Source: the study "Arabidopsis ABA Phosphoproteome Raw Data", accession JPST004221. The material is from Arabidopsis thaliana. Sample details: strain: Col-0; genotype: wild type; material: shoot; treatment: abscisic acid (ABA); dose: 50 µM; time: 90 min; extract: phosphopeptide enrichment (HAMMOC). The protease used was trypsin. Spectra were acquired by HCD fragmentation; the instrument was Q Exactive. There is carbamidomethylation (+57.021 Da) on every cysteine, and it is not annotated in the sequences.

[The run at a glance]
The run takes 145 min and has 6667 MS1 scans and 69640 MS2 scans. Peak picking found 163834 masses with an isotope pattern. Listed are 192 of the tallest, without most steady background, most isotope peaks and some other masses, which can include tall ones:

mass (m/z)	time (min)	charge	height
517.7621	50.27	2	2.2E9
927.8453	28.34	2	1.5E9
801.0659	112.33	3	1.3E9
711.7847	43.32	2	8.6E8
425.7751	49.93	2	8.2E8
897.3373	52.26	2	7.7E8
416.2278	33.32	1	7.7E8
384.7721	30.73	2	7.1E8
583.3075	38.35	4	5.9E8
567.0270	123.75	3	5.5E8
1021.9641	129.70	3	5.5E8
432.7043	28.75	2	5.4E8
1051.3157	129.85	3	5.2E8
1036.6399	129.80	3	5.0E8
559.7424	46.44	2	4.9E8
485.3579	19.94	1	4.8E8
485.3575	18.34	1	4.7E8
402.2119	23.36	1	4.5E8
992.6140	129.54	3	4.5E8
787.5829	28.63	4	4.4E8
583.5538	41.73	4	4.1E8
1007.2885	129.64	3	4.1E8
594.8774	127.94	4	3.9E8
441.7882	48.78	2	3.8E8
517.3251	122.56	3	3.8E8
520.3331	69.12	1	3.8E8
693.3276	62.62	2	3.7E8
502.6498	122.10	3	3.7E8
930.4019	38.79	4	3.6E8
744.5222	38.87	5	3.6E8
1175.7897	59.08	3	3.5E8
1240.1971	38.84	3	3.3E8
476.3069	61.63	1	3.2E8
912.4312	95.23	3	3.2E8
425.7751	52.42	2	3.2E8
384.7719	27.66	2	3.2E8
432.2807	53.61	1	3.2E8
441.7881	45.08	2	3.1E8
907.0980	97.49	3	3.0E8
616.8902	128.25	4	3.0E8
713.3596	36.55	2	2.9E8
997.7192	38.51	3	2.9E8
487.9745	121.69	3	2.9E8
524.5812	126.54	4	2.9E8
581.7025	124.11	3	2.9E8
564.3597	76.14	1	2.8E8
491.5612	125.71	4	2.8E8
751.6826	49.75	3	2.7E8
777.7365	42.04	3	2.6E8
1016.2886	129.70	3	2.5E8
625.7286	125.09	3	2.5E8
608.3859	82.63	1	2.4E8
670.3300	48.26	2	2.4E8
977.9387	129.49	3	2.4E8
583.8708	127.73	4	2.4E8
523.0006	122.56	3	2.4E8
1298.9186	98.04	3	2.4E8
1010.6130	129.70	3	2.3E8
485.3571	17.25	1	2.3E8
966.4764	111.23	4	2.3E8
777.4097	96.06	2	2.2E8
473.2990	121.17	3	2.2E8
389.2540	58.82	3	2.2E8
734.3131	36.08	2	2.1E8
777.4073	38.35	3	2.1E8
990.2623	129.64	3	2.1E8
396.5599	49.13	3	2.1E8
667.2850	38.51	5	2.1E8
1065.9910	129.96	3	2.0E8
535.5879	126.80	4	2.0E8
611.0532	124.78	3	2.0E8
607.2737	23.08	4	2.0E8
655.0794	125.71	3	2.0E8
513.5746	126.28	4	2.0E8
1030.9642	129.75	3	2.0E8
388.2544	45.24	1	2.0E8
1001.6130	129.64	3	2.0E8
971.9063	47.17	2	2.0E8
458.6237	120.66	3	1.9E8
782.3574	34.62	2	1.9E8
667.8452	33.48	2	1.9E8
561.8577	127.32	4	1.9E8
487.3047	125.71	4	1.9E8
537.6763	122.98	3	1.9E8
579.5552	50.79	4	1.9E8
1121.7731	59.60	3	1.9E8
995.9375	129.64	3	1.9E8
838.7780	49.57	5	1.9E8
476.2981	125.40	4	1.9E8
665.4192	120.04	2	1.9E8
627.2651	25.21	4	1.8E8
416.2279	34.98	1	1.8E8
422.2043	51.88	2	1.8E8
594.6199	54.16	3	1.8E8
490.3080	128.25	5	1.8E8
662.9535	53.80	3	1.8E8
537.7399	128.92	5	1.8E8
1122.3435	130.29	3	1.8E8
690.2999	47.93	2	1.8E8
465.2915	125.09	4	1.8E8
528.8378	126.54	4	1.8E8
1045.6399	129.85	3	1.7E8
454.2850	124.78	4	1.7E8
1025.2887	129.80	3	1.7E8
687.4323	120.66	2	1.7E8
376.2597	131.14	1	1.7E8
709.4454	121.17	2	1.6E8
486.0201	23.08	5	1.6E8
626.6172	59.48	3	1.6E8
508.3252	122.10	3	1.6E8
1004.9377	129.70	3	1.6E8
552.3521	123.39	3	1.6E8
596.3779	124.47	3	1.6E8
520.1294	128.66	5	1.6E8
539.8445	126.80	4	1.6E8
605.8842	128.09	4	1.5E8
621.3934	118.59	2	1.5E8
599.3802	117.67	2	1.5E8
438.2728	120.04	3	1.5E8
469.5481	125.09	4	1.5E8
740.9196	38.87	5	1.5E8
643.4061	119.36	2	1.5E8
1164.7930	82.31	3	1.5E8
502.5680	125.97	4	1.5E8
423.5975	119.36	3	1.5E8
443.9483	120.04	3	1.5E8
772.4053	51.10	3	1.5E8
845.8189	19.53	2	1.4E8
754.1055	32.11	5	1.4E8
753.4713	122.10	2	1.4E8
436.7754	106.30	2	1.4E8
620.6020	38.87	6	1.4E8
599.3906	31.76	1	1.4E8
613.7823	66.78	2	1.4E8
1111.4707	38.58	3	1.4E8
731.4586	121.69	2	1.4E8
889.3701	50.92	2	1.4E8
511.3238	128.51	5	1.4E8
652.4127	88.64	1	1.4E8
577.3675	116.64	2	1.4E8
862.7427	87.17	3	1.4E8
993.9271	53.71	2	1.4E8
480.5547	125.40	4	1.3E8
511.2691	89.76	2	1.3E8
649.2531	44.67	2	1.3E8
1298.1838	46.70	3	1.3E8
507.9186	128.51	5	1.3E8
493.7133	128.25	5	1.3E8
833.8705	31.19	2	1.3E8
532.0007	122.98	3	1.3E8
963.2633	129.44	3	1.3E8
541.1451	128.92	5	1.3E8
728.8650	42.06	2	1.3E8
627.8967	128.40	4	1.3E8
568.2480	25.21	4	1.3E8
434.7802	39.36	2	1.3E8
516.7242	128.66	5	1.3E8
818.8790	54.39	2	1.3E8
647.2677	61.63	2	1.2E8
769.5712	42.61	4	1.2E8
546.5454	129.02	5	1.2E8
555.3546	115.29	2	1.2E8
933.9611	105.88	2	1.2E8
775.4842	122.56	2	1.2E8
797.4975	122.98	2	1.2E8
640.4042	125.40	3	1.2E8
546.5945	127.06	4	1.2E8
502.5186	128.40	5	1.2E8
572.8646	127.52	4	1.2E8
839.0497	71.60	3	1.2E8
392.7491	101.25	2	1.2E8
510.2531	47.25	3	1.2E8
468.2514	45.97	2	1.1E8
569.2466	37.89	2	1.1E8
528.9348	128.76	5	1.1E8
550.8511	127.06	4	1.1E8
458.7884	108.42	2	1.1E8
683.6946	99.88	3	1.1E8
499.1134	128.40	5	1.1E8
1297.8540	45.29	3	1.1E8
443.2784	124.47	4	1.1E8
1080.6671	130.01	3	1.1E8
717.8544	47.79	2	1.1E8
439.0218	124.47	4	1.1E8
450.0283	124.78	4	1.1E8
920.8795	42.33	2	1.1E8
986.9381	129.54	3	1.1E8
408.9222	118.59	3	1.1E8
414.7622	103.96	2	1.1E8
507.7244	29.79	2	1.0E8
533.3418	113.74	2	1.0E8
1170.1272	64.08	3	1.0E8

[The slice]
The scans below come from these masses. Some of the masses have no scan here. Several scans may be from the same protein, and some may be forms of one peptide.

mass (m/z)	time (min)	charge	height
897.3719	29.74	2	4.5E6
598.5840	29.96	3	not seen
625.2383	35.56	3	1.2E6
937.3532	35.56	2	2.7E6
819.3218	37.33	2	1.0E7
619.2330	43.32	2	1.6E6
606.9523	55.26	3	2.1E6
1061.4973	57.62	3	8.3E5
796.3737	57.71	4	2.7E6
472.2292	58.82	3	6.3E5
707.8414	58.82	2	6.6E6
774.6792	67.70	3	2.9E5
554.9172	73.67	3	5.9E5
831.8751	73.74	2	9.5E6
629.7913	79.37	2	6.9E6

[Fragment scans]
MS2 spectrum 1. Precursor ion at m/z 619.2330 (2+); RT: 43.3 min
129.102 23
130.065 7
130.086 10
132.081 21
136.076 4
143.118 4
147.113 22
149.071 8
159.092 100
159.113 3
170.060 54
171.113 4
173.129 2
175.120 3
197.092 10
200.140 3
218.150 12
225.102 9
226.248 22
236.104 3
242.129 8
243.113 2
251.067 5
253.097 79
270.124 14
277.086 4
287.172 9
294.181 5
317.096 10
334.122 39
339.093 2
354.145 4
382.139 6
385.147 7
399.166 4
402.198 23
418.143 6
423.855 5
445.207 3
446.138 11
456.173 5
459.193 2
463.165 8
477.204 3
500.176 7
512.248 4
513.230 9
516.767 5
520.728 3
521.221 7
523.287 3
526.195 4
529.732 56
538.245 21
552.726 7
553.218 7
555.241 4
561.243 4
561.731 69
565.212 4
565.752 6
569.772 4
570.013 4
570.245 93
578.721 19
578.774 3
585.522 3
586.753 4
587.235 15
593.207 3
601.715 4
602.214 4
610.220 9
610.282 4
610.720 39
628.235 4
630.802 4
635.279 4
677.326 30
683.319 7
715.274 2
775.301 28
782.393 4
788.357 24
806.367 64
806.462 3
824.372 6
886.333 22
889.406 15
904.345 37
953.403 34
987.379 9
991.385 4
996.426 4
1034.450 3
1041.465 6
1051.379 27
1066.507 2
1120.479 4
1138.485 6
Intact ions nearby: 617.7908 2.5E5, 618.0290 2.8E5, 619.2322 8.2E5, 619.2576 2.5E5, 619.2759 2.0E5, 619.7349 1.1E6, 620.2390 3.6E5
Peak identities:
* 129.102 = y1-H2O
* 130.086 = y1-NH3
* 147.113 = y1
* 159.092 = imm(W)
* 200.140 = y2-H2O
* 218.150 = y2
* 270.124 = b2-CH4SO
* 277.086 = int(M[+15.9949]E)
* 287.172 = y3-H3PO4
* 334.122 = b2
* 385.147 = y3
* 399.166 = b3-CH4SO
* 402.198 = y4-H3PO4
* 463.165 = b3
* 477.204 = y8-H3PO4++
* 500.176 = y4
* 526.195 = y8++
* 570.245 = p-H3PO4++
* 587.235 = p-CH4SO++
* 610.720 = p-NH3++
* 628.235 = y5
* 677.326 = y6-H3PO4
* 775.301 = y6
* 806.367 = y7-H3PO4
* 886.333 = y7-H2O
* 904.345 = y7
* 953.403 = y8-H3PO4
* 987.379 = y8-CH4SO
* 1051.379 = y8
Match: WM[+15.9949]EFQDS[+79.9663]AK
Match probability: 99%
Other candidates: none close
Protein: Phototropin-2 (PHOT2, P93025)

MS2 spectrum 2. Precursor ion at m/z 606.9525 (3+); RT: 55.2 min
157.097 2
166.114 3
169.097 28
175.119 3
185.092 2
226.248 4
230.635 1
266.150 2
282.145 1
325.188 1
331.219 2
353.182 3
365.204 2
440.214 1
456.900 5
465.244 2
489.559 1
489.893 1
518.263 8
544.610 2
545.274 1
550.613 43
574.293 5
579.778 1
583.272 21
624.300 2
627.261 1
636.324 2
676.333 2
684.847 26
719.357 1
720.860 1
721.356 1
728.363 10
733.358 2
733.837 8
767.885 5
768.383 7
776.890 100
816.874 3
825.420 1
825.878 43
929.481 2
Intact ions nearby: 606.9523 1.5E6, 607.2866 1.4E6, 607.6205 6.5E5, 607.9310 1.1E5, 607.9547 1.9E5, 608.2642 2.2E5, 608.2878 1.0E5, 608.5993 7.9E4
Peak identities:
* 157.097 = int(PS-CO)
* 166.114 = y2++
* 169.097 = b2
* 175.119 = y1
* 185.092 = int(PS)
* 230.635 = y3++
* 266.150 = b3
* 282.145 = int(PPS)
* 325.188 = a4
* 331.219 = y2
* 353.182 = b4
* 365.204 = y6-H3PO4++
* 440.214 = int(PLND)
* 465.244 = y8-H3PO4++
* 574.293 = p-H3PO4+++
* 579.778 = y10-H3PO4++
* 583.272 = y15+++
* 624.300 = int(PSPLND)
* 627.261 = y4
* 636.324 = y11-H3PO4++
* 684.847 = y12-H3PO4++
* 728.363 = y13-H3PO4++
* 733.837 = y12++
* 776.890 = y14-H3PO4++
* 816.874 = y14-H2O++
* 825.420 = y15-H3PO4++
* 825.878 = y14++
* 929.481 = y8-H3PO4
Match: APPSPLNDAESLS[+79.9663]ERR
Match probability: 75%
Other candidates: APPSPLNDAES[+79.9663]LSERR, probability 20%
Localization is not certain.
Protein: Phototropin-2 (PHOT2, P93025)

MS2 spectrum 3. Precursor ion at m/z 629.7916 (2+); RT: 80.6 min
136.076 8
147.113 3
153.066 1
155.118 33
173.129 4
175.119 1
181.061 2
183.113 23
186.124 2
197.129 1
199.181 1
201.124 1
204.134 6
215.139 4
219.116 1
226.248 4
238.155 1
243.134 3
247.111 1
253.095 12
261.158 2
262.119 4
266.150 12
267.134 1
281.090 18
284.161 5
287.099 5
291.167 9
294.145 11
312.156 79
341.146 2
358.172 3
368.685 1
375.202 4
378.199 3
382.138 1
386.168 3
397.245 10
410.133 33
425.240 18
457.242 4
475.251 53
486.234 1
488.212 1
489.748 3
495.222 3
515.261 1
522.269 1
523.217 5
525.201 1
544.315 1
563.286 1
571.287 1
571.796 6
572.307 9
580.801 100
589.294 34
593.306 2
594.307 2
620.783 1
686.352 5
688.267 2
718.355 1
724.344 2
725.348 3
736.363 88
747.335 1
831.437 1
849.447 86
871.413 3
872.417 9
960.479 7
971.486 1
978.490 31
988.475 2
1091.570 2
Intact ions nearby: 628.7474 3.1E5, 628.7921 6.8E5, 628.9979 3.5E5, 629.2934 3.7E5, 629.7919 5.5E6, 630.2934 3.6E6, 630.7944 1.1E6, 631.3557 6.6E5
Peak identities:
* 147.113 = y1
* 183.113 = b2-H3PO4
* 186.124 = y2-H2O
* 204.134 = y2
* 215.139 = int(LE-CO)
* 243.134 = int(LE)
* 253.095 = a2
* 261.158 = int(IF)
* 262.119 = int(FN)
* 281.090 = b2
* 291.167 = y3
* 312.156 = b3-H3PO4
* 368.685 = y7++
* 375.202 = int(IFN)
* 378.199 = y4
* 382.138 = a3
* 386.168 = int(NPSS)
* 410.133 = b3
* 425.240 = b4-H3PO4
* 457.242 = y5-H2O
* 475.251 = y5
* 489.748 = y9++
* 495.222 = a4
* 523.217 = b4
* 571.287 = y6-H2O
* 572.307 = b5-H3PO4
* 580.801 = p-H3PO4++
* 589.294 = y6
* 620.783 = p-H2O++
* 686.352 = b6-H3PO4
* 718.355 = y7-H2O
* 736.363 = y7
* 831.437 = y8-H2O
* 849.447 = y8
* 960.479 = y9-H2O
* 978.490 = y9
* 1091.570 = y10
Match: S[+79.9663]LEIFNPSSGK
Match probability: 99%
Other candidates: none close
Protein: Phototropin-2 (PHOT2, P93025)

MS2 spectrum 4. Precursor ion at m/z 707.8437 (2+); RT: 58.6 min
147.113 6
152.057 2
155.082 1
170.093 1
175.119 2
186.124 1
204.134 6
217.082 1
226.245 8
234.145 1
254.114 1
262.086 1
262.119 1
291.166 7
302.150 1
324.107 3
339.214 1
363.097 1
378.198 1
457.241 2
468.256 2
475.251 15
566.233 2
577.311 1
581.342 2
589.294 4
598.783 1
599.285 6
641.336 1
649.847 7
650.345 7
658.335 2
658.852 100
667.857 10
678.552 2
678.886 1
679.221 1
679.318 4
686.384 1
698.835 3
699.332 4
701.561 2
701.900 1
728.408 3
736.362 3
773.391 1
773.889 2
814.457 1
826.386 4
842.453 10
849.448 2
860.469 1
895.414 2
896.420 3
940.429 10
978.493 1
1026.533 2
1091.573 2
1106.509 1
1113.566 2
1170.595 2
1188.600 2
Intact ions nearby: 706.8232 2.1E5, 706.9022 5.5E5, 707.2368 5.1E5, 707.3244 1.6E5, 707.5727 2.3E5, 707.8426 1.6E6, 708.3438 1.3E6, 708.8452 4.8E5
Against scan 3, this peptide measures about 156.10 Da heavier. Shared peaks include scan 3's y3, y4, y5, y6, y7, y8, y9 and y10. Moved by the same mass: scan 3's b3 to 566.233 (b4 here), b4 to 679.318 (b5 here).
Peak identities:
* 147.113 = y1
* 186.124 = y2-H2O
* 204.134 = y2
* 262.119 = int(FN)
* 291.166 = y3
* 324.107 = b2
* 339.214 = b3-H3PO4
* 378.198 = y4
* 457.241 = y5-H2O
* 468.256 = b4-H3PO4
* 475.251 = y5
* 566.233 = b4
* 581.342 = b5-H3PO4
* 589.294 = y6
* 658.852 = p-H3PO4++
* 679.318 = b5
* 698.835 = p-H2O++
* 699.332 = p-NH3++
* 728.408 = b6-H3PO4
* 736.362 = y7
* 826.386 = b6
* 842.453 = b7-H3PO4
* 849.448 = y8
* 940.429 = b7
* 978.493 = y9
* 1026.533 = b9-H3PO4
* 1091.573 = y10
* 1106.509 = b9-H2O
* 1113.566 = b10-H3PO4
* 1170.595 = b11-H3PO4
Match: RS[+79.9663]LEIFNPSSGK
Match probability: 99%
Other candidates: none close
Protein: Phototropin-2 (PHOT2, P93025)

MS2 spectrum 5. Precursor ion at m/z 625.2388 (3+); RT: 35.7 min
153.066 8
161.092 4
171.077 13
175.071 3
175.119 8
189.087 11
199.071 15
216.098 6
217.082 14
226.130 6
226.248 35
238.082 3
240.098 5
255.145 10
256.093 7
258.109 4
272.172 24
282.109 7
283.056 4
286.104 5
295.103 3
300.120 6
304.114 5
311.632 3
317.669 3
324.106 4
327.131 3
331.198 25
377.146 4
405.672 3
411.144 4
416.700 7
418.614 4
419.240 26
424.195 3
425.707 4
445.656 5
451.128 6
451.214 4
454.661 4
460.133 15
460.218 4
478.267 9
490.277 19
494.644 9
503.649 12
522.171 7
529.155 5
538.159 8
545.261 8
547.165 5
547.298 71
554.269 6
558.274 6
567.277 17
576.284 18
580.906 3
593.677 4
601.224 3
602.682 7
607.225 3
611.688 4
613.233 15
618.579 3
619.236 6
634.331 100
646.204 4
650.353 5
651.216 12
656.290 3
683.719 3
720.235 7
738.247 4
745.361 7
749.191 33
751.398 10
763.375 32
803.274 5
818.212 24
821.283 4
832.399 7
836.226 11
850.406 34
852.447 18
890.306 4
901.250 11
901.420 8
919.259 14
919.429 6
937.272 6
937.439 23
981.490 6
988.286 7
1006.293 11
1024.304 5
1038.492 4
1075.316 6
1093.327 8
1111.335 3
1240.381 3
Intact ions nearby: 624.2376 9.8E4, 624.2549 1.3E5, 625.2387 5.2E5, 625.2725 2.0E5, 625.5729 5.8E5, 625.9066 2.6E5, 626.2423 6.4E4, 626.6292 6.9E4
Peak identities:
* 161.092 = int(ST-CO)
* 171.077 = int(ST-H2O)
* 175.071 = int(SS)
* 175.119 = y1
* 189.087 = int(ST)
* 199.071 = int(ES-H2O)
* 216.098 = int(SGA)
* 217.082 = int(ES)
* 226.130 = b2-H3PO4
* 255.145 = y2-NH3
* 272.172 = y2
* 286.104 = int(SSE-H2O)
* 304.114 = int(SSE)
* 317.669 = y6++
* 324.106 = b2
* 416.700 = y8-H2O++
* 418.614 = b6++
* 419.240 = y3
* 425.707 = y8++
* 460.133 = b7-H2O++
* 460.218 = y9-H2O++
* 490.277 = y4
* 503.649 = b8-H2O++
* 522.171 = b4-H3PO4
* 547.165 = b9-H2O++
* 547.298 = y5
* 611.688 = b10-H2O++
* 619.236 = p-H2O+++
* 634.331 = y6
* 651.216 = b5-H3PO4
* 683.719 = b12-H2O++
* 738.247 = b6-H3PO4
* 745.361 = y7-H2O
* 749.191 = b5
* 763.375 = y7
* 818.212 = b6-H2O
* 832.399 = y8-H2O
* 836.226 = b6
* 850.406 = y8
* 919.259 = b7-H2O
* 919.429 = y9-H2O
* 937.272 = b7
* 937.439 = y9
* 1006.293 = b8-H2O
* 1024.304 = b8
* 1038.492 = y10
* 1093.327 = b9-H2O
* 1111.335 = b9
* 1240.381 = b10
Match: RS[+79.9663]S[+79.9663]EESTSSESGAFPR
Match probability: 99%
Other candidates: none close
Protein: Phototropin-2 (PHOT2, P93025)

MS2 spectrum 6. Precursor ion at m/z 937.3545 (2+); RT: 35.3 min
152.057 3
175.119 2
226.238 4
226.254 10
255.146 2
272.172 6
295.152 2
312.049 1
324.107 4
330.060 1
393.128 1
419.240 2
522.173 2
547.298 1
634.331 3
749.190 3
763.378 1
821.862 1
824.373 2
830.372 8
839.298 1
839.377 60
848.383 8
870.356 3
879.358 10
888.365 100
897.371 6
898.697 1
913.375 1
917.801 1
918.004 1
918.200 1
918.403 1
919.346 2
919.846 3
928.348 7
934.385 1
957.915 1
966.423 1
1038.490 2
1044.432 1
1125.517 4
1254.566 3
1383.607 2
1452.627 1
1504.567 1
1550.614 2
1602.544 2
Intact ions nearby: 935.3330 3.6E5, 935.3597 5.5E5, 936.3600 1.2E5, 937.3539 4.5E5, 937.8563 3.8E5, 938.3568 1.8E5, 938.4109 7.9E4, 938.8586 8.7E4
The same neutral mass as scan 5, at another charge and at about the same time. The peaks in common include scan 5's b5, y1, y2, y3, y5, y6, y7 and y10.
Peak identities:
* 175.119 = y1
* 255.146 = y2-NH3
* 272.172 = y2
* 324.107 = b2
* 393.128 = b3-H3PO4
* 419.240 = y3
* 522.173 = b4-H3PO4
* 547.298 = y5
* 634.331 = y6
* 749.190 = b5
* 763.378 = y7
* 839.298 = b7-H3PO4
* 888.365 = p-H3PO4++
* 928.348 = p-H2O++
* 1038.490 = y10
* 1125.517 = y11
* 1254.566 = y12
* 1383.607 = y13
* 1452.627 = y14-H3PO4
* 1504.567 = b14-H3PO4
* 1550.614 = y14
* 1602.544 = b14
Match: RS[+79.9663]S[+79.9663]EESTSSESGAFPR
Match probability: 99%
Other candidates: none close
Protein: Phototropin-2 (PHOT2, P93025)

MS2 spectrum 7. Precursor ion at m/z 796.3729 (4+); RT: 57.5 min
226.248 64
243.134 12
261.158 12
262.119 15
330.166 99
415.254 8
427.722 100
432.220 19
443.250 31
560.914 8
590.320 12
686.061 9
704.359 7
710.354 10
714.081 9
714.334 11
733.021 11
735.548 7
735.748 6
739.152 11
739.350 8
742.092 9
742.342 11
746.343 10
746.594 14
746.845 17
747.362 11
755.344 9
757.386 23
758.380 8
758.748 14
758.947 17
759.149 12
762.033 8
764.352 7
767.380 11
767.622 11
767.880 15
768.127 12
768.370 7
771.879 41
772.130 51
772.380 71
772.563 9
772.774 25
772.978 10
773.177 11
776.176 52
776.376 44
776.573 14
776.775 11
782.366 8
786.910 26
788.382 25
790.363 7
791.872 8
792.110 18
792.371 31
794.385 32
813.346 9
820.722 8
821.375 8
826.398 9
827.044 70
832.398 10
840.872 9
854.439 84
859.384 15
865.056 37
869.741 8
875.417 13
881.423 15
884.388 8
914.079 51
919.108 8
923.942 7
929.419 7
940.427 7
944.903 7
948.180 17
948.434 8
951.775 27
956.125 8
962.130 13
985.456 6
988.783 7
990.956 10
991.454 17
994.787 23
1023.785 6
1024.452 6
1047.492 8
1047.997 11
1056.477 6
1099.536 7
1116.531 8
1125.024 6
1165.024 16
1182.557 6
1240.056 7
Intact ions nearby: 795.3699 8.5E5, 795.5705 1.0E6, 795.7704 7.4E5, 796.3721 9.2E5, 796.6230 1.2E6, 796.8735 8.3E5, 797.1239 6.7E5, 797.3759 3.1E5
Peak identities:
* 261.158 = y2
* 330.166 = b3
* 415.254 = a4
* 427.722 = y8++
* 432.220 = y4
* 443.250 = b4
* 590.320 = b5
* 704.359 = b6
* 714.081 = y27++++
* 714.334 = y27++++ iso1
* 746.343 = y28++++
* 746.594 = y28++++ iso1
* 746.845 = y28++++ iso2
* 757.386 = y7
* 771.879 = p-H3PO4++++
* 772.130 = p-H3PO4++++ iso1
* 772.380 = p-H3PO4++++ iso2
* 788.382 = y16++
* 791.872 = p-H2O++++
* 792.110 = p-NH3++++
* 827.044 = y24+++
* 854.439 = y8
* 865.056 = y25+++
* 914.079 = y26+++
* 951.775 = y27+++
* 994.787 = y28+++
* 1165.024 = b22++
* 1240.056 = y24++
Match: SLEIFNPS[+79.9663]SGKETHGSTSSSSKPPLDGNNK
Match probability: 30%
Other candidates: SLEIFNPSS[+79.9663]GKETHGSTSSSSKPPLDGNNK, probability 25%; SLEIFNPSSGKET[+79.9663]HGSTSSSSKPPLDGNNK, probability 5%; SLEIFNPSSGKETHGSTSSS[+79.9663]SKPPLDGNNK, probability 5%
Localization is not certain.
Protein: Phototropin-2 (PHOT2, P93025), if the peptide is right

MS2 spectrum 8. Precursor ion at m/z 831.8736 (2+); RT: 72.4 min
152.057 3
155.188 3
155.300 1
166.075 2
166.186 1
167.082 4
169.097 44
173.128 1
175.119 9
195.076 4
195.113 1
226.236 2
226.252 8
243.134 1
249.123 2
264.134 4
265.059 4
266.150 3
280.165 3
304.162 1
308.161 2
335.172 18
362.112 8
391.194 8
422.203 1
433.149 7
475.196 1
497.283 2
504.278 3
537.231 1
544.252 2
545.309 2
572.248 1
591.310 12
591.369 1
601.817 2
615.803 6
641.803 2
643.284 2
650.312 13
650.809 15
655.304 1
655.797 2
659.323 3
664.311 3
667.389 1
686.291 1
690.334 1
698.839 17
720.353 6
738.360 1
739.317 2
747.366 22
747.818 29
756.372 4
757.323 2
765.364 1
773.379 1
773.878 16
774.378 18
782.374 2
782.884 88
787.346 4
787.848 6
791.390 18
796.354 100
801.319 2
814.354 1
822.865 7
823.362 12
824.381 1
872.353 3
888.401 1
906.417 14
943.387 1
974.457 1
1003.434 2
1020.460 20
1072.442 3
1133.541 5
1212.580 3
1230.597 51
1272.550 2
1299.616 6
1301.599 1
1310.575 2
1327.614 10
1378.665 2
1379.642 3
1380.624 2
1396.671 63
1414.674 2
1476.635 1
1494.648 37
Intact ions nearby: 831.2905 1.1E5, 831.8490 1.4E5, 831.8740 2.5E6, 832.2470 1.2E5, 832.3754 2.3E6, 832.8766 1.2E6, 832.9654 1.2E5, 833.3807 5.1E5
Peak identities:
* 169.097 = b2
* 175.119 = y1
* 195.113 = int(PP)
* 265.059 = int(PS[+79.9663])
* 266.150 = b3
* 304.162 = y2
* 335.172 = b4-H3PO4
* 362.112 = int(PPS[+79.9663])
* 391.194 = y3
* 433.149 = b4
* 475.196 = int(PS[+79.9663]PL)
* 504.278 = y4
* 545.309 = b6-H3PO4
* 572.248 = int(PPS[+79.9663]PL)
* 591.310 = y5
* 615.803 = y11++
* 643.284 = b6
* 650.312 = y12-H3PO4++
* 650.809 = y12-H3PO4++ iso1
* 686.291 = int(PPS[+79.9663]PLN)
* 698.839 = y13-H3PO4++
* 720.353 = y6
* 739.317 = b7-H2O
* 747.366 = y14-H3PO4++
* 757.323 = b7
* 773.379 = y7-H2O
* 774.378 = b8-H3PO4
* 782.884 = p-H3PO4++
* 787.346 = y14-H2O++
* 787.848 = y14-NH3++
* 791.390 = y7
* 796.354 = y14++
* 822.865 = p-H2O++
* 823.362 = p-NH3++
* 872.353 = b8
* 888.401 = y8-H2O
* 906.417 = y8
* 943.387 = b9
* 974.457 = b10-H3PO4
* 1003.434 = y9-NH3
* 1020.460 = y9
* 1072.442 = b10
* 1133.541 = y10
* 1212.580 = y11-H2O
* 1230.597 = y11
* 1272.550 = b12
* 1299.616 = y12-H3PO4
* 1396.671 = y13-H3PO4
* 1476.635 = y13-H2O
* 1494.648 = y13
Match: APPS[+79.9663]PLNDAESLSER
Match probability: 99%
Other candidates: none close
Protein: Phototropin-2 (PHOT2, P93025)

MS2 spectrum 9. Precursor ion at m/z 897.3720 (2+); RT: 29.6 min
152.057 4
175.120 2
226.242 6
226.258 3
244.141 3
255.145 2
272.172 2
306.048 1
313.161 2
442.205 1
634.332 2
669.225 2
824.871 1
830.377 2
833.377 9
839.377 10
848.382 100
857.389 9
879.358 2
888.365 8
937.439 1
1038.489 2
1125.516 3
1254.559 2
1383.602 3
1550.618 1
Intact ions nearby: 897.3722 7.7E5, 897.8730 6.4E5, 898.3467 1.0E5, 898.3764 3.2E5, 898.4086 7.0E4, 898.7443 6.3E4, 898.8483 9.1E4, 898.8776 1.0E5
Relative to scan 6, the neutral mass is about 79.97 Da lighter. Recurring here: that scan's y1, y2, y6, y10, y11, y12, y13 and y14. Shifted by that mass: scan 6's b2 to 244.141, b5 to 669.225.
Peak identities:
* 175.120 = y1
* 244.141 = b2
* 255.145 = y2-NH3
* 272.172 = y2
* 313.161 = b3-H3PO4
* 442.205 = b4-H3PO4
* 634.332 = y6
* 669.225 = b5
* 833.377 = y8-NH3
* 848.382 = p-H3PO4++
* 888.365 = p-H2O++
* 937.439 = y9
* 1038.489 = y10
* 1125.516 = y11
* 1254.559 = y12
* 1383.602 = y13
* 1550.618 = y14
Match: RSS[+79.9663]EESTSSESGAFPR
Match probability: 95%
Other candidates: none close
Protein: Phototropin-2 (PHOT2, P93025)

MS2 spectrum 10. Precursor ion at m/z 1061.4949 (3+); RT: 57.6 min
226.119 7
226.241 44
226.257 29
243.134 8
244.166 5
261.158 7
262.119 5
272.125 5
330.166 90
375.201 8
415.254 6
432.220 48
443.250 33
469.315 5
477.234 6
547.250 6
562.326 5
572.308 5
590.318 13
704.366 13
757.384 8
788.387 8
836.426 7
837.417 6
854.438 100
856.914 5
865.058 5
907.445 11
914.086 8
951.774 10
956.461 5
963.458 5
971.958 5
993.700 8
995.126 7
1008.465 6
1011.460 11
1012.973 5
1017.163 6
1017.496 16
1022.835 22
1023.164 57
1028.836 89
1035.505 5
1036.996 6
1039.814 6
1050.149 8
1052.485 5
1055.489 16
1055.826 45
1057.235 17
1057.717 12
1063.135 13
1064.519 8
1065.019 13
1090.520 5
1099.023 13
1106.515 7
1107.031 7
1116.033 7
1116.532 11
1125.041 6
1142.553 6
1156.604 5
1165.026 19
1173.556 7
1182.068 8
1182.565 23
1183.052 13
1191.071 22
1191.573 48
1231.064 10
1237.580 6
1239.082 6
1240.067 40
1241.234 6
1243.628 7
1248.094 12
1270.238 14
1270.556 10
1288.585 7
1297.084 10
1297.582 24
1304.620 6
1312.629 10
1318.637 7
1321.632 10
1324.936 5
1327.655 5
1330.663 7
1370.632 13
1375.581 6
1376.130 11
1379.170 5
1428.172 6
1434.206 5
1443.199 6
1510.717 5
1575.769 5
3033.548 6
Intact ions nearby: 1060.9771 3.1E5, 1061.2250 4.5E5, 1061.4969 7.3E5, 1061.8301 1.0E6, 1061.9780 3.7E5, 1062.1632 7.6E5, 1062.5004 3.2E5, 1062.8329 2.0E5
Peak identities:
* 243.134 = int(LE)
* 261.158 = y2
* 262.119 = int(FN)
* 330.166 = b3
* 375.201 = y3
* 415.254 = a4
* 432.220 = y4
* 443.250 = b4
* 547.250 = y5
* 562.326 = a5
* 572.308 = b5-H2O
* 590.318 = b5
* 704.366 = b6
* 757.384 = y7
* 788.387 = y16++
* 836.426 = y8-H2O
* 837.417 = y8-NH3
* 854.438 = y8
* 856.914 = y17++
* 907.445 = y18++
* 951.774 = y27+++
* 963.458 = y19-NH3++
* 971.958 = y19++
* 1008.465 = b20-H3PO4++
* 1028.836 = p-H3PO4+++
* 1055.489 = p-H2O+++
* 1055.826 = p-NH3+++
* 1064.519 = y21++
* 1065.019 = y21++ iso1
* 1099.023 = y22-H3PO4++
* 1116.033 = b22-H3PO4++
* 1116.532 = b22-H3PO4++ iso1
* 1142.553 = y23-H3PO4++
* 1156.604 = y11
* 1165.026 = b22++
* 1191.071 = y24-H3PO4++
* 1191.573 = y24-H3PO4++ iso1
* 1231.064 = y24-H2O++
* 1240.067 = y24++
* 1243.628 = y12
* 1248.094 = y25-H3PO4++
* 1288.585 = y25-NH3++
* 1297.084 = y25++
* 1297.582 = y25++ iso1
* 1312.629 = y13-H2O
* 1318.637 = b25++
* 1321.632 = y26-H3PO4++
* 1330.663 = y13
* 1370.632 = y26++
* 1376.130 = b26++
* 1575.769 = y16
Match: SLEIFNPSS[+79.9663]GKETHGSTSSSSKPPLDGNNK
Match probability: 90%
Other candidates: SLEIFNPS[+79.9663]SGKETHGSTSSSSKPPLDGNNK, probability 10%
Localization is not certain.
Protein: Phototropin-2 (PHOT2, P93025)

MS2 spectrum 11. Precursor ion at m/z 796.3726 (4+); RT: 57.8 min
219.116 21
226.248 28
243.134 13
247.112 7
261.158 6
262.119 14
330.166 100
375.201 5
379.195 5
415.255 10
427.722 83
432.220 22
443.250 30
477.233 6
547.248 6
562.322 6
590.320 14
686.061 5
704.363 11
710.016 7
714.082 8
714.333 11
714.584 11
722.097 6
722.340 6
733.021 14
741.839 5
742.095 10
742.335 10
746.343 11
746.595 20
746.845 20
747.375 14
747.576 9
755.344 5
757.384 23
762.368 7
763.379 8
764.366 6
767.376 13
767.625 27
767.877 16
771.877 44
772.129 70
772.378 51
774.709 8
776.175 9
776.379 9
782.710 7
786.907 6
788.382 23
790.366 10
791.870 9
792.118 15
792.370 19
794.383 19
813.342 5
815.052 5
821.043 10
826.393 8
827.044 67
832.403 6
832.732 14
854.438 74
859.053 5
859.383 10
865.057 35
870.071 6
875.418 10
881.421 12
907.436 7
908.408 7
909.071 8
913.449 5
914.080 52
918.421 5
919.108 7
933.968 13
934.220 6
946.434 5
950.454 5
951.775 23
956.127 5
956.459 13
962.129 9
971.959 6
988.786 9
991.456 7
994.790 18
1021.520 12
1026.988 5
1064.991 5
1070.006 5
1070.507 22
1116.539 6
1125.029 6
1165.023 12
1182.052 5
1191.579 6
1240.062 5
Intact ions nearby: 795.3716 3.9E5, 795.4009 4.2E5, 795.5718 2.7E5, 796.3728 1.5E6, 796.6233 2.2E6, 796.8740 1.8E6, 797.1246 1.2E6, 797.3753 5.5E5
Same neutral mass as scan 10, in a different charge state and at about the same time. A modification may sit on another residue here, which would move the fragments between the two sites. The peaks in common include scan 10's y5, y7, y8, y16++, y18++, y19++, y24++ and y27+++.
Peak identities:
* 243.134 = int(LE)
* 261.158 = y2
* 262.119 = int(FN)
* 330.166 = b3
* 375.201 = y3
* 379.195 = y7++
* 415.255 = a4
* 427.722 = y8++
* 432.220 = y4
* 443.250 = b4
* 547.248 = y5
* 562.322 = a5
* 590.320 = b5
* 704.363 = b6
* 710.016 = y21+++
* 714.082 = y27++++
* 714.333 = y27++++ iso1
* 714.584 = y27++++ iso2
* 746.343 = y28++++
* 746.595 = y28++++ iso1
* 746.845 = y28++++ iso2
* 757.384 = y7
* 771.877 = p-H3PO4++++
* 772.129 = p-H3PO4++++ iso1
* 772.378 = p-H3PO4++++ iso2
* 788.382 = y16++
* 791.870 = p-H2O++++
* 792.118 = p-NH3++++
* 792.370 = p-NH3++++ iso1
* 827.044 = y24+++
* 854.438 = y8
* 865.057 = y25+++
* 907.436 = y18++
* 914.080 = y26+++
* 951.775 = y27+++
* 971.959 = y19++
* 994.790 = y28+++
* 1165.023 = b22++
* 1240.062 = y24++
Match: SLEIFNPS[+79.9663]SGKETHGSTSSSSKPPLDGNNK
Match probability: 50%
Other candidates: SLEIFNPSS[+79.9663]GKETHGSTSSSSKPPLDGNNK, probability 45%
Localization is not certain.
Protein: Phototropin-2 (PHOT2, P93025)

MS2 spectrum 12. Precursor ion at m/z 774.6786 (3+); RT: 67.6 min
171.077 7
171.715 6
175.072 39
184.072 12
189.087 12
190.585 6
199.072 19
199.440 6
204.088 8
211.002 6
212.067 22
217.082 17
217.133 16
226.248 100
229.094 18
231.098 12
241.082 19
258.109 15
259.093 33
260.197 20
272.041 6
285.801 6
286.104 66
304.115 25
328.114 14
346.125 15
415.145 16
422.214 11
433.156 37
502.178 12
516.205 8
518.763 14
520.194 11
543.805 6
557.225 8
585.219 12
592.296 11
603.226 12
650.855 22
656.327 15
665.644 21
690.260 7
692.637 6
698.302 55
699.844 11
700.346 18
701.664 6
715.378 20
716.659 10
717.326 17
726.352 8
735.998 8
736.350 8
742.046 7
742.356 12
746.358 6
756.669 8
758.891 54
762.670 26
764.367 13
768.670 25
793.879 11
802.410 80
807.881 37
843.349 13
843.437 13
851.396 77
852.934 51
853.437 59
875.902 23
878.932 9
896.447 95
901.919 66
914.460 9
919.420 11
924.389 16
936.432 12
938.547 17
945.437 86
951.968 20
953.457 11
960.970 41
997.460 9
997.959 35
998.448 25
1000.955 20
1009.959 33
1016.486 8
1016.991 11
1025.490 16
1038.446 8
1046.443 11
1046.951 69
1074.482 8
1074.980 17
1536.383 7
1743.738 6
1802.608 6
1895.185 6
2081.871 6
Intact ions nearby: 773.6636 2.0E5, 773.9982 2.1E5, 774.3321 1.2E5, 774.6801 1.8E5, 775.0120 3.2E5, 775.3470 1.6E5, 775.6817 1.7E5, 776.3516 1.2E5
Peak identities:
* 171.077 = int(ST-H2O)
* 175.072 = b2
* 189.087 = int(ST)
* 199.072 = int(SE-H2O)
* 217.082 = int(SE)
* 231.098 = int(EE-CO)
* 241.082 = int(EE-H2O)
* 258.109 = int(QE)
* 259.093 = int(EE)
* 260.197 = y2
* 286.104 = b3-H2O
* 304.115 = b3
* 328.114 = int(SEE-H2O)
* 346.125 = int(SEE)
* 415.145 = b4-H2O
* 433.156 = b4
* 502.178 = b5-H2O
* 518.763 = y8++
* 520.194 = b5
* 592.296 = y9++
* 603.226 = b6-H2O
* 650.855 = y12-H3PO4++
* 656.327 = y11++
* 690.260 = b7-H2O
* 699.844 = y12++
* 700.346 = y12++ iso1
* 715.378 = y13-H3PO4++
* 716.659 = y19+++
* 758.891 = y14-H3PO4++
* 764.367 = y13++
* 768.670 = p-H2O+++
* 802.410 = y15-H3PO4++
* 807.881 = y14++
* 851.396 = y15++
* 852.934 = y16-H3PO4++
* 853.437 = y16-H3PO4++ iso1
* 896.447 = y17-H3PO4++
* 901.919 = y16++
* 936.432 = y17-H2O++
* 938.547 = y8-H3PO4
* 945.437 = y17++
* 960.970 = y18-H3PO4++
* 1000.955 = y18-H2O++
* 1009.959 = y18++
* 1025.490 = y19-H3PO4++
* 1074.482 = y19++
* 1074.980 = y19++ iso1
Match: SSEESTSSESGAFPRVS[+79.9663]QELK
Match probability: 99%
Other candidates: none close
Protein: Phototropin-2 (PHOT2, P93025)

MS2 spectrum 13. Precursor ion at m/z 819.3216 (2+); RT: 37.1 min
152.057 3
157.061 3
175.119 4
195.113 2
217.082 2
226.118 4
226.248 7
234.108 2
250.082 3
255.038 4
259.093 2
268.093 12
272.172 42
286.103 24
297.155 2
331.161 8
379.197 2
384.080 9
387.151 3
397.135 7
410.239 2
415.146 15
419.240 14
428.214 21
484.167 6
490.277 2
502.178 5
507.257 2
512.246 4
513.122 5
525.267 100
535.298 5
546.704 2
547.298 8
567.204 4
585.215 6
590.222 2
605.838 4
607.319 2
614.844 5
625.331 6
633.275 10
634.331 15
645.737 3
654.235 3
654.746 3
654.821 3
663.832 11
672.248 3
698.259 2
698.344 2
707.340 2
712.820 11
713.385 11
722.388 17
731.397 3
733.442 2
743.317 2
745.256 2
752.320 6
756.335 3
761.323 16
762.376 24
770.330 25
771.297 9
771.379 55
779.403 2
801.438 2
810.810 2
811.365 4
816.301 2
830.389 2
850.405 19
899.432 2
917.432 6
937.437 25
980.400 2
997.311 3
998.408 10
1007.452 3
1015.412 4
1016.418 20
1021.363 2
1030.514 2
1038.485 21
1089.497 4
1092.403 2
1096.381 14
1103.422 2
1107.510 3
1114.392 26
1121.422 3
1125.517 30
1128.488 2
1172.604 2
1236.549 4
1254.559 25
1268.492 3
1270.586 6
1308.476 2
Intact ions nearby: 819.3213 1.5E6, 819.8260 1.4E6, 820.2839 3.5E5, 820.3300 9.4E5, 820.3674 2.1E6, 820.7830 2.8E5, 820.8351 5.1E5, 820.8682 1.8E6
Compared with scan 9, this peptide measures about 156.10 Da lighter. Shared peaks include that scan's y1, y2, y6, y9, y10, y11 and y12. Shifted by that mass: scan 9's b5 to 513.122 (b4 here).
Peak identities:
* 157.061 = b2-H3PO4
* 175.119 = y1
* 255.038 = b2
* 272.172 = y2
* 286.103 = b3-H3PO4
* 384.080 = b3
* 415.146 = b4-H3PO4
* 419.240 = y3
* 490.277 = y4
* 502.178 = b5-H3PO4
* 513.122 = b4
* 547.298 = y5
* 634.331 = y6
* 770.330 = p-H3PO4++
* 810.810 = p-NH3++
* 850.405 = y8
* 937.437 = y9
* 1038.485 = y10
* 1107.510 = y11-H2O
* 1121.422 = b12-H3PO4
* 1125.517 = y11
* 1236.549 = y12-H2O
* 1254.559 = y12
* 1268.492 = b13-H3PO4
Match: S[+79.9663]SEESTSSESGAFPR
Match probability: 50%
Other candidates: SS[+79.9663]EESTSSESGAFPR, probability 50%
Localization is not certain.
Protein: Phototropin-2 (PHOT2, P93025)

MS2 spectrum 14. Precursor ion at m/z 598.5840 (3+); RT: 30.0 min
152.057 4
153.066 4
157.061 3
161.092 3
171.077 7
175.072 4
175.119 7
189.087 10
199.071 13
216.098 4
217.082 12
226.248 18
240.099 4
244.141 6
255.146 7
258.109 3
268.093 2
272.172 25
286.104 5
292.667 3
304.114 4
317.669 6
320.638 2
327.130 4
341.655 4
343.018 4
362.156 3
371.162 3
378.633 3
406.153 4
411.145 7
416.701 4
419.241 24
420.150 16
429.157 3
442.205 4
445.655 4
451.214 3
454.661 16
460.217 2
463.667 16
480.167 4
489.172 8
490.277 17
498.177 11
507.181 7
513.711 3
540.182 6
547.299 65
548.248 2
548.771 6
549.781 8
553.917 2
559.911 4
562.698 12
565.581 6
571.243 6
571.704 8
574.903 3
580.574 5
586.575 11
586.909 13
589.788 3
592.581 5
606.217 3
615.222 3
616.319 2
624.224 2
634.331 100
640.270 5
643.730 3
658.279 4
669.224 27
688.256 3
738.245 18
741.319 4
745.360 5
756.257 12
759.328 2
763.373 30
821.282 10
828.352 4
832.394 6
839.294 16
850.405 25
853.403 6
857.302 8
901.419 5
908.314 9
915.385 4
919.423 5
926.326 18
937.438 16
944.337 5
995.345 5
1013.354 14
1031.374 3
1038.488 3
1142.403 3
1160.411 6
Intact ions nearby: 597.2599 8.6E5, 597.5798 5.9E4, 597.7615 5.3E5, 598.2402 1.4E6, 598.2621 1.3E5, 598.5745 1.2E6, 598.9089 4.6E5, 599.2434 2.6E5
The same neutral mass as scan 9, at another charge and at about the same time. Recurring here: scan 9's b2, b5, y1, y2, y6, y9 and y10.
Peak identities:
* 157.061 = int(SS-H2O)
* 161.092 = int(ST-CO)
* 171.077 = int(ST-H2O)
* 175.072 = int(SS)
* 175.119 = y1
* 189.087 = int(ST)
* 199.071 = int(ES-H2O)
* 216.098 = int(SGA)
* 217.082 = int(ES)
* 244.141 = b2
* 255.146 = y2-NH3
* 272.172 = y2
* 286.104 = int(SSE-H2O)
* 304.114 = int(SSE)
* 317.669 = y6++
* 378.633 = b6++
* 416.701 = y8-H2O++
* 419.241 = y3
* 420.150 = b7-H2O++
* 429.157 = b7++
* 442.205 = b4-H3PO4
* 460.217 = y9-H2O++
* 463.667 = b8-H2O++
* 490.277 = y4
* 507.181 = b9-H2O++
* 540.182 = b4
* 547.299 = y5
* 571.243 = b5-H3PO4
* 571.704 = b10-H2O++
* 592.581 = p-H2O+++
* 615.222 = b11-H2O++
* 616.319 = y6-H2O
* 624.224 = b11++
* 634.331 = y6
* 643.730 = b12-H2O++
* 658.279 = b6-H3PO4
* 669.224 = b5
* 688.256 = b13++
* 738.245 = b6-H2O
* 745.360 = y7-H2O
* 756.257 = b6
* 759.328 = b7-H3PO4
* 763.373 = y7
* 832.394 = y8-H2O
* 839.294 = b7-H2O
* 850.405 = y8
* 857.302 = b7
* 919.423 = y9-H2O
* 926.326 = b8-H2O
* 937.438 = y9
* 944.337 = b8
* 1013.354 = b9-H2O
* 1031.374 = b9
* 1038.488 = y10
* 1142.403 = b10-H2O
* 1160.411 = b10
Match: RSS[+79.9663]EESTSSESGAFPR
Match probability: 85%
Other candidates: RS[+79.9663]SEESTSSESGAFPR, probability 15%
Localization is not certain.
Protein: Phototropin-2 (PHOT2, P93025)

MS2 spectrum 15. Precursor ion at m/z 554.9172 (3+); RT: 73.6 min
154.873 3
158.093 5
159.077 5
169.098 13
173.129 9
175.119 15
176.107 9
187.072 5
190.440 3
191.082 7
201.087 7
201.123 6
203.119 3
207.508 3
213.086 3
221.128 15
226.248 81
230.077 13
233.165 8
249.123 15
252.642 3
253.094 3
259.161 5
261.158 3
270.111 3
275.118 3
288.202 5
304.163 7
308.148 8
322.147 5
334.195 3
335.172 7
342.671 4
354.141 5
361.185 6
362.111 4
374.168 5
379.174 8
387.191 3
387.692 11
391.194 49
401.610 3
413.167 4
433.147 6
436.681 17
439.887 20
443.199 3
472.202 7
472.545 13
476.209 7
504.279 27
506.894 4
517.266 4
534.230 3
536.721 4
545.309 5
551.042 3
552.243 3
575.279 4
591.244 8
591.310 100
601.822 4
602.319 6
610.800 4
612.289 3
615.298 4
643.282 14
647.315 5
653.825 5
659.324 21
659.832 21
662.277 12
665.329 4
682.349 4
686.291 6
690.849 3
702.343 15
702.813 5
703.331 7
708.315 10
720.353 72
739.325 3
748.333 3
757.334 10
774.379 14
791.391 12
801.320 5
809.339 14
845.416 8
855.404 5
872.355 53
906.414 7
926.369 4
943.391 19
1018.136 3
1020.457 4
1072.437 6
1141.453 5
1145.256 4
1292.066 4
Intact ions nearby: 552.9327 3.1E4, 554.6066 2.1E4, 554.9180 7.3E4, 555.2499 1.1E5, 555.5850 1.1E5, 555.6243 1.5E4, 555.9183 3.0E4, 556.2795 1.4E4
Same neutral mass as scan 8, at another charge. Shared peaks include that scan's y2, y3, y4, y5, y6, y7, y8 and y9.
Peak identities:
* 158.093 = y1-NH3
* 159.077 = int(DA-CO)
* 169.098 = b2
* 173.129 = int(SL-CO)
* 175.119 = y1
* 187.072 = int(DA)
* 201.087 = int(AE)
* 201.123 = int(SL)
* 230.077 = int(ND)
* 252.642 = y4++
* 304.163 = y2
* 335.172 = b4-H3PO4
* 362.111 = int(PPS[+79.9663])
* 374.168 = y3-NH3
* 387.191 = y7-H2O++
* 391.194 = y3
* 433.147 = b4
* 504.279 = y4
* 545.309 = b6-H3PO4
* 591.310 = y5
* 643.282 = b6
* 686.291 = int(PPS[+79.9663]PLN)
* 702.343 = y6-H2O
* 703.331 = y6-NH3
* 720.353 = y6
* 739.325 = b7-H2O
* 757.334 = b7
* 774.379 = b8-H3PO4
* 791.391 = y7
* 845.416 = b9-H3PO4
* 872.355 = b8
* 906.414 = y8
* 926.369 = b9-NH3
* 943.391 = b9
* 1020.457 = y9
* 1072.437 = b10
* 1141.453 = b11-H2O
Match: APPS[+79.9663]PLNDAESLSER
Match probability: 95%
Other candidates: PAPS[+79.9663]PLNDAESLSER, probability 5%
The order of two neighbouring residues is in doubt.
Protein: Phototropin-2 (PHOT2, P93025)

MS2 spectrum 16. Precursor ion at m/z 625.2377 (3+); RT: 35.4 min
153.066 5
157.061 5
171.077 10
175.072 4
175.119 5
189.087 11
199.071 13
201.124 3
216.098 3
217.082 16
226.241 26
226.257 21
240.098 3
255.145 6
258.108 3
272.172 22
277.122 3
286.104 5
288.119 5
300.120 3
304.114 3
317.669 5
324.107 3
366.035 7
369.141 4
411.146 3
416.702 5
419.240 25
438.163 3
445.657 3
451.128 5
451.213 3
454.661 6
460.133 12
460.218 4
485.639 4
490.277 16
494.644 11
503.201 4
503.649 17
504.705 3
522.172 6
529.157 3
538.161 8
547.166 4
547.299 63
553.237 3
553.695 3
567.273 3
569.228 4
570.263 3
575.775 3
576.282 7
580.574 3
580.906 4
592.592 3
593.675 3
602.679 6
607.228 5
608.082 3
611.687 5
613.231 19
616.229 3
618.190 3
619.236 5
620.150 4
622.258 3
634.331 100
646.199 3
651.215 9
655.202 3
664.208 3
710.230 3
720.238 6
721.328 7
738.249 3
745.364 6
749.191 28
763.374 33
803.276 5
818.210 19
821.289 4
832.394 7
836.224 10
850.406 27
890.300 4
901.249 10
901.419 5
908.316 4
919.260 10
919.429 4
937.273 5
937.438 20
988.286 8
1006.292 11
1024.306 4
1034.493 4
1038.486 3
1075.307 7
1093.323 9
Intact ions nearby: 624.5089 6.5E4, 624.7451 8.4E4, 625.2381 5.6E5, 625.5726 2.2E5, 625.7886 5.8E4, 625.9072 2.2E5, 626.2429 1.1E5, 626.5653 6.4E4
Same neutral mass as scan 6, at another charge and at about the same time. The peaks in common include that scan's b5, y1, y2, y3, y5, y6, y7 and y10.
Peak identities:
* 157.061 = int(SS-H2O)
* 171.077 = int(ST-H2O)
* 175.072 = int(SS)
* 175.119 = y1
* 189.087 = int(ST)
* 199.071 = int(ES-H2O)
* 216.098 = int(SGA)
* 217.082 = int(ES)
* 255.145 = y2-NH3
* 272.172 = y2
* 286.104 = int(SSE-H2O)
* 304.114 = int(SSE)
* 317.669 = y6++
* 324.107 = b2
* 416.702 = y8-H2O++
* 419.240 = y3
* 460.133 = b7-H2O++
* 460.218 = y9-H2O++
* 490.277 = y4
* 503.649 = b8-H2O++
* 522.172 = b4-H3PO4
* 547.166 = b9-H2O++
* 547.299 = y5
* 611.687 = b10-H2O++
* 619.236 = p-H2O+++
* 620.150 = b4
* 634.331 = y6
* 651.215 = b5-H3PO4
* 655.202 = b11-H2O++
* 664.208 = b11++
* 738.249 = b6-H3PO4
* 745.364 = y7-H2O
* 749.191 = b5
* 763.374 = y7
* 818.210 = b6-H2O
* 832.394 = y8-H2O
* 836.224 = b6
* 850.406 = y8
* 919.260 = b7-H2O
* 919.429 = y9-H2O
* 937.273 = b7
* 937.438 = y9
* 1006.292 = b8-H2O
* 1024.306 = b8
* 1038.486 = y10
* 1093.323 = b9-H2O
Match: RS[+79.9663]S[+79.9663]EESTSSESGAFPR
Match probability: 99%
Other candidates: none close
Protein: Phototropin-2 (PHOT2, P93025)

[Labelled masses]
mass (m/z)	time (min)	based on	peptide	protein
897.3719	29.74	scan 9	RSS[+79.9663]EESTSSESGAFPR	PHOT2
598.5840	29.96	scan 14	RSS[+79.9663]EESTSSESGAFPR (site uncertain)	PHOT2
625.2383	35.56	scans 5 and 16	RS[+79.9663]S[+79.9663]EESTSSESGAFPR	PHOT2
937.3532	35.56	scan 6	RS[+79.9663]S[+79.9663]EESTSSESGAFPR	PHOT2
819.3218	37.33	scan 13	S[+79.9663]SEESTSSESGAFPR (site uncertain)	PHOT2
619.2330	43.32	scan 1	WM[+15.9949]EFQDS[+79.9663]AK	PHOT2
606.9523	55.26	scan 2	APPSPLNDAESLS[+79.9663]ERR (site uncertain)	PHOT2
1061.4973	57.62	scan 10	SLEIFNPSS[+79.9663]GKETHGSTSSSSKPPLDGNNK (site uncertain)	PHOT2
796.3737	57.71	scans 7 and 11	SLEIFNPS[+79.9663]SGKETHGSTSSSSKPPLDGNNK (site uncertain)	PHOT2
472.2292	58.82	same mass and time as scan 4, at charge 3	RS[+79.9663]LEIFNPSSGK	PHOT2
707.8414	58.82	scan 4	RS[+79.9663]LEIFNPSSGK	PHOT2
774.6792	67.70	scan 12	SSEESTSSESGAFPRVS[+79.9663]QELK	PHOT2
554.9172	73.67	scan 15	APPS[+79.9663]PLNDAESLSER	PHOT2
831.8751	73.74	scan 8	APPS[+79.9663]PLNDAESLSER	PHOT2
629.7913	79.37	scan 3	S[+79.9663]LEIFNPSSGK	PHOT2

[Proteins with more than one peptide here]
- Scans 1, 2, 3, 4, 5, 6, 8, 9, 10, 11, 12, 13, 14, 15 and 16: 9 peptides of Phototropin-2 (PHOT2, P93025). These scans cover residues 6-51, 57-65 and 104-125 of its 915 residues. Scan 7 may belong here too.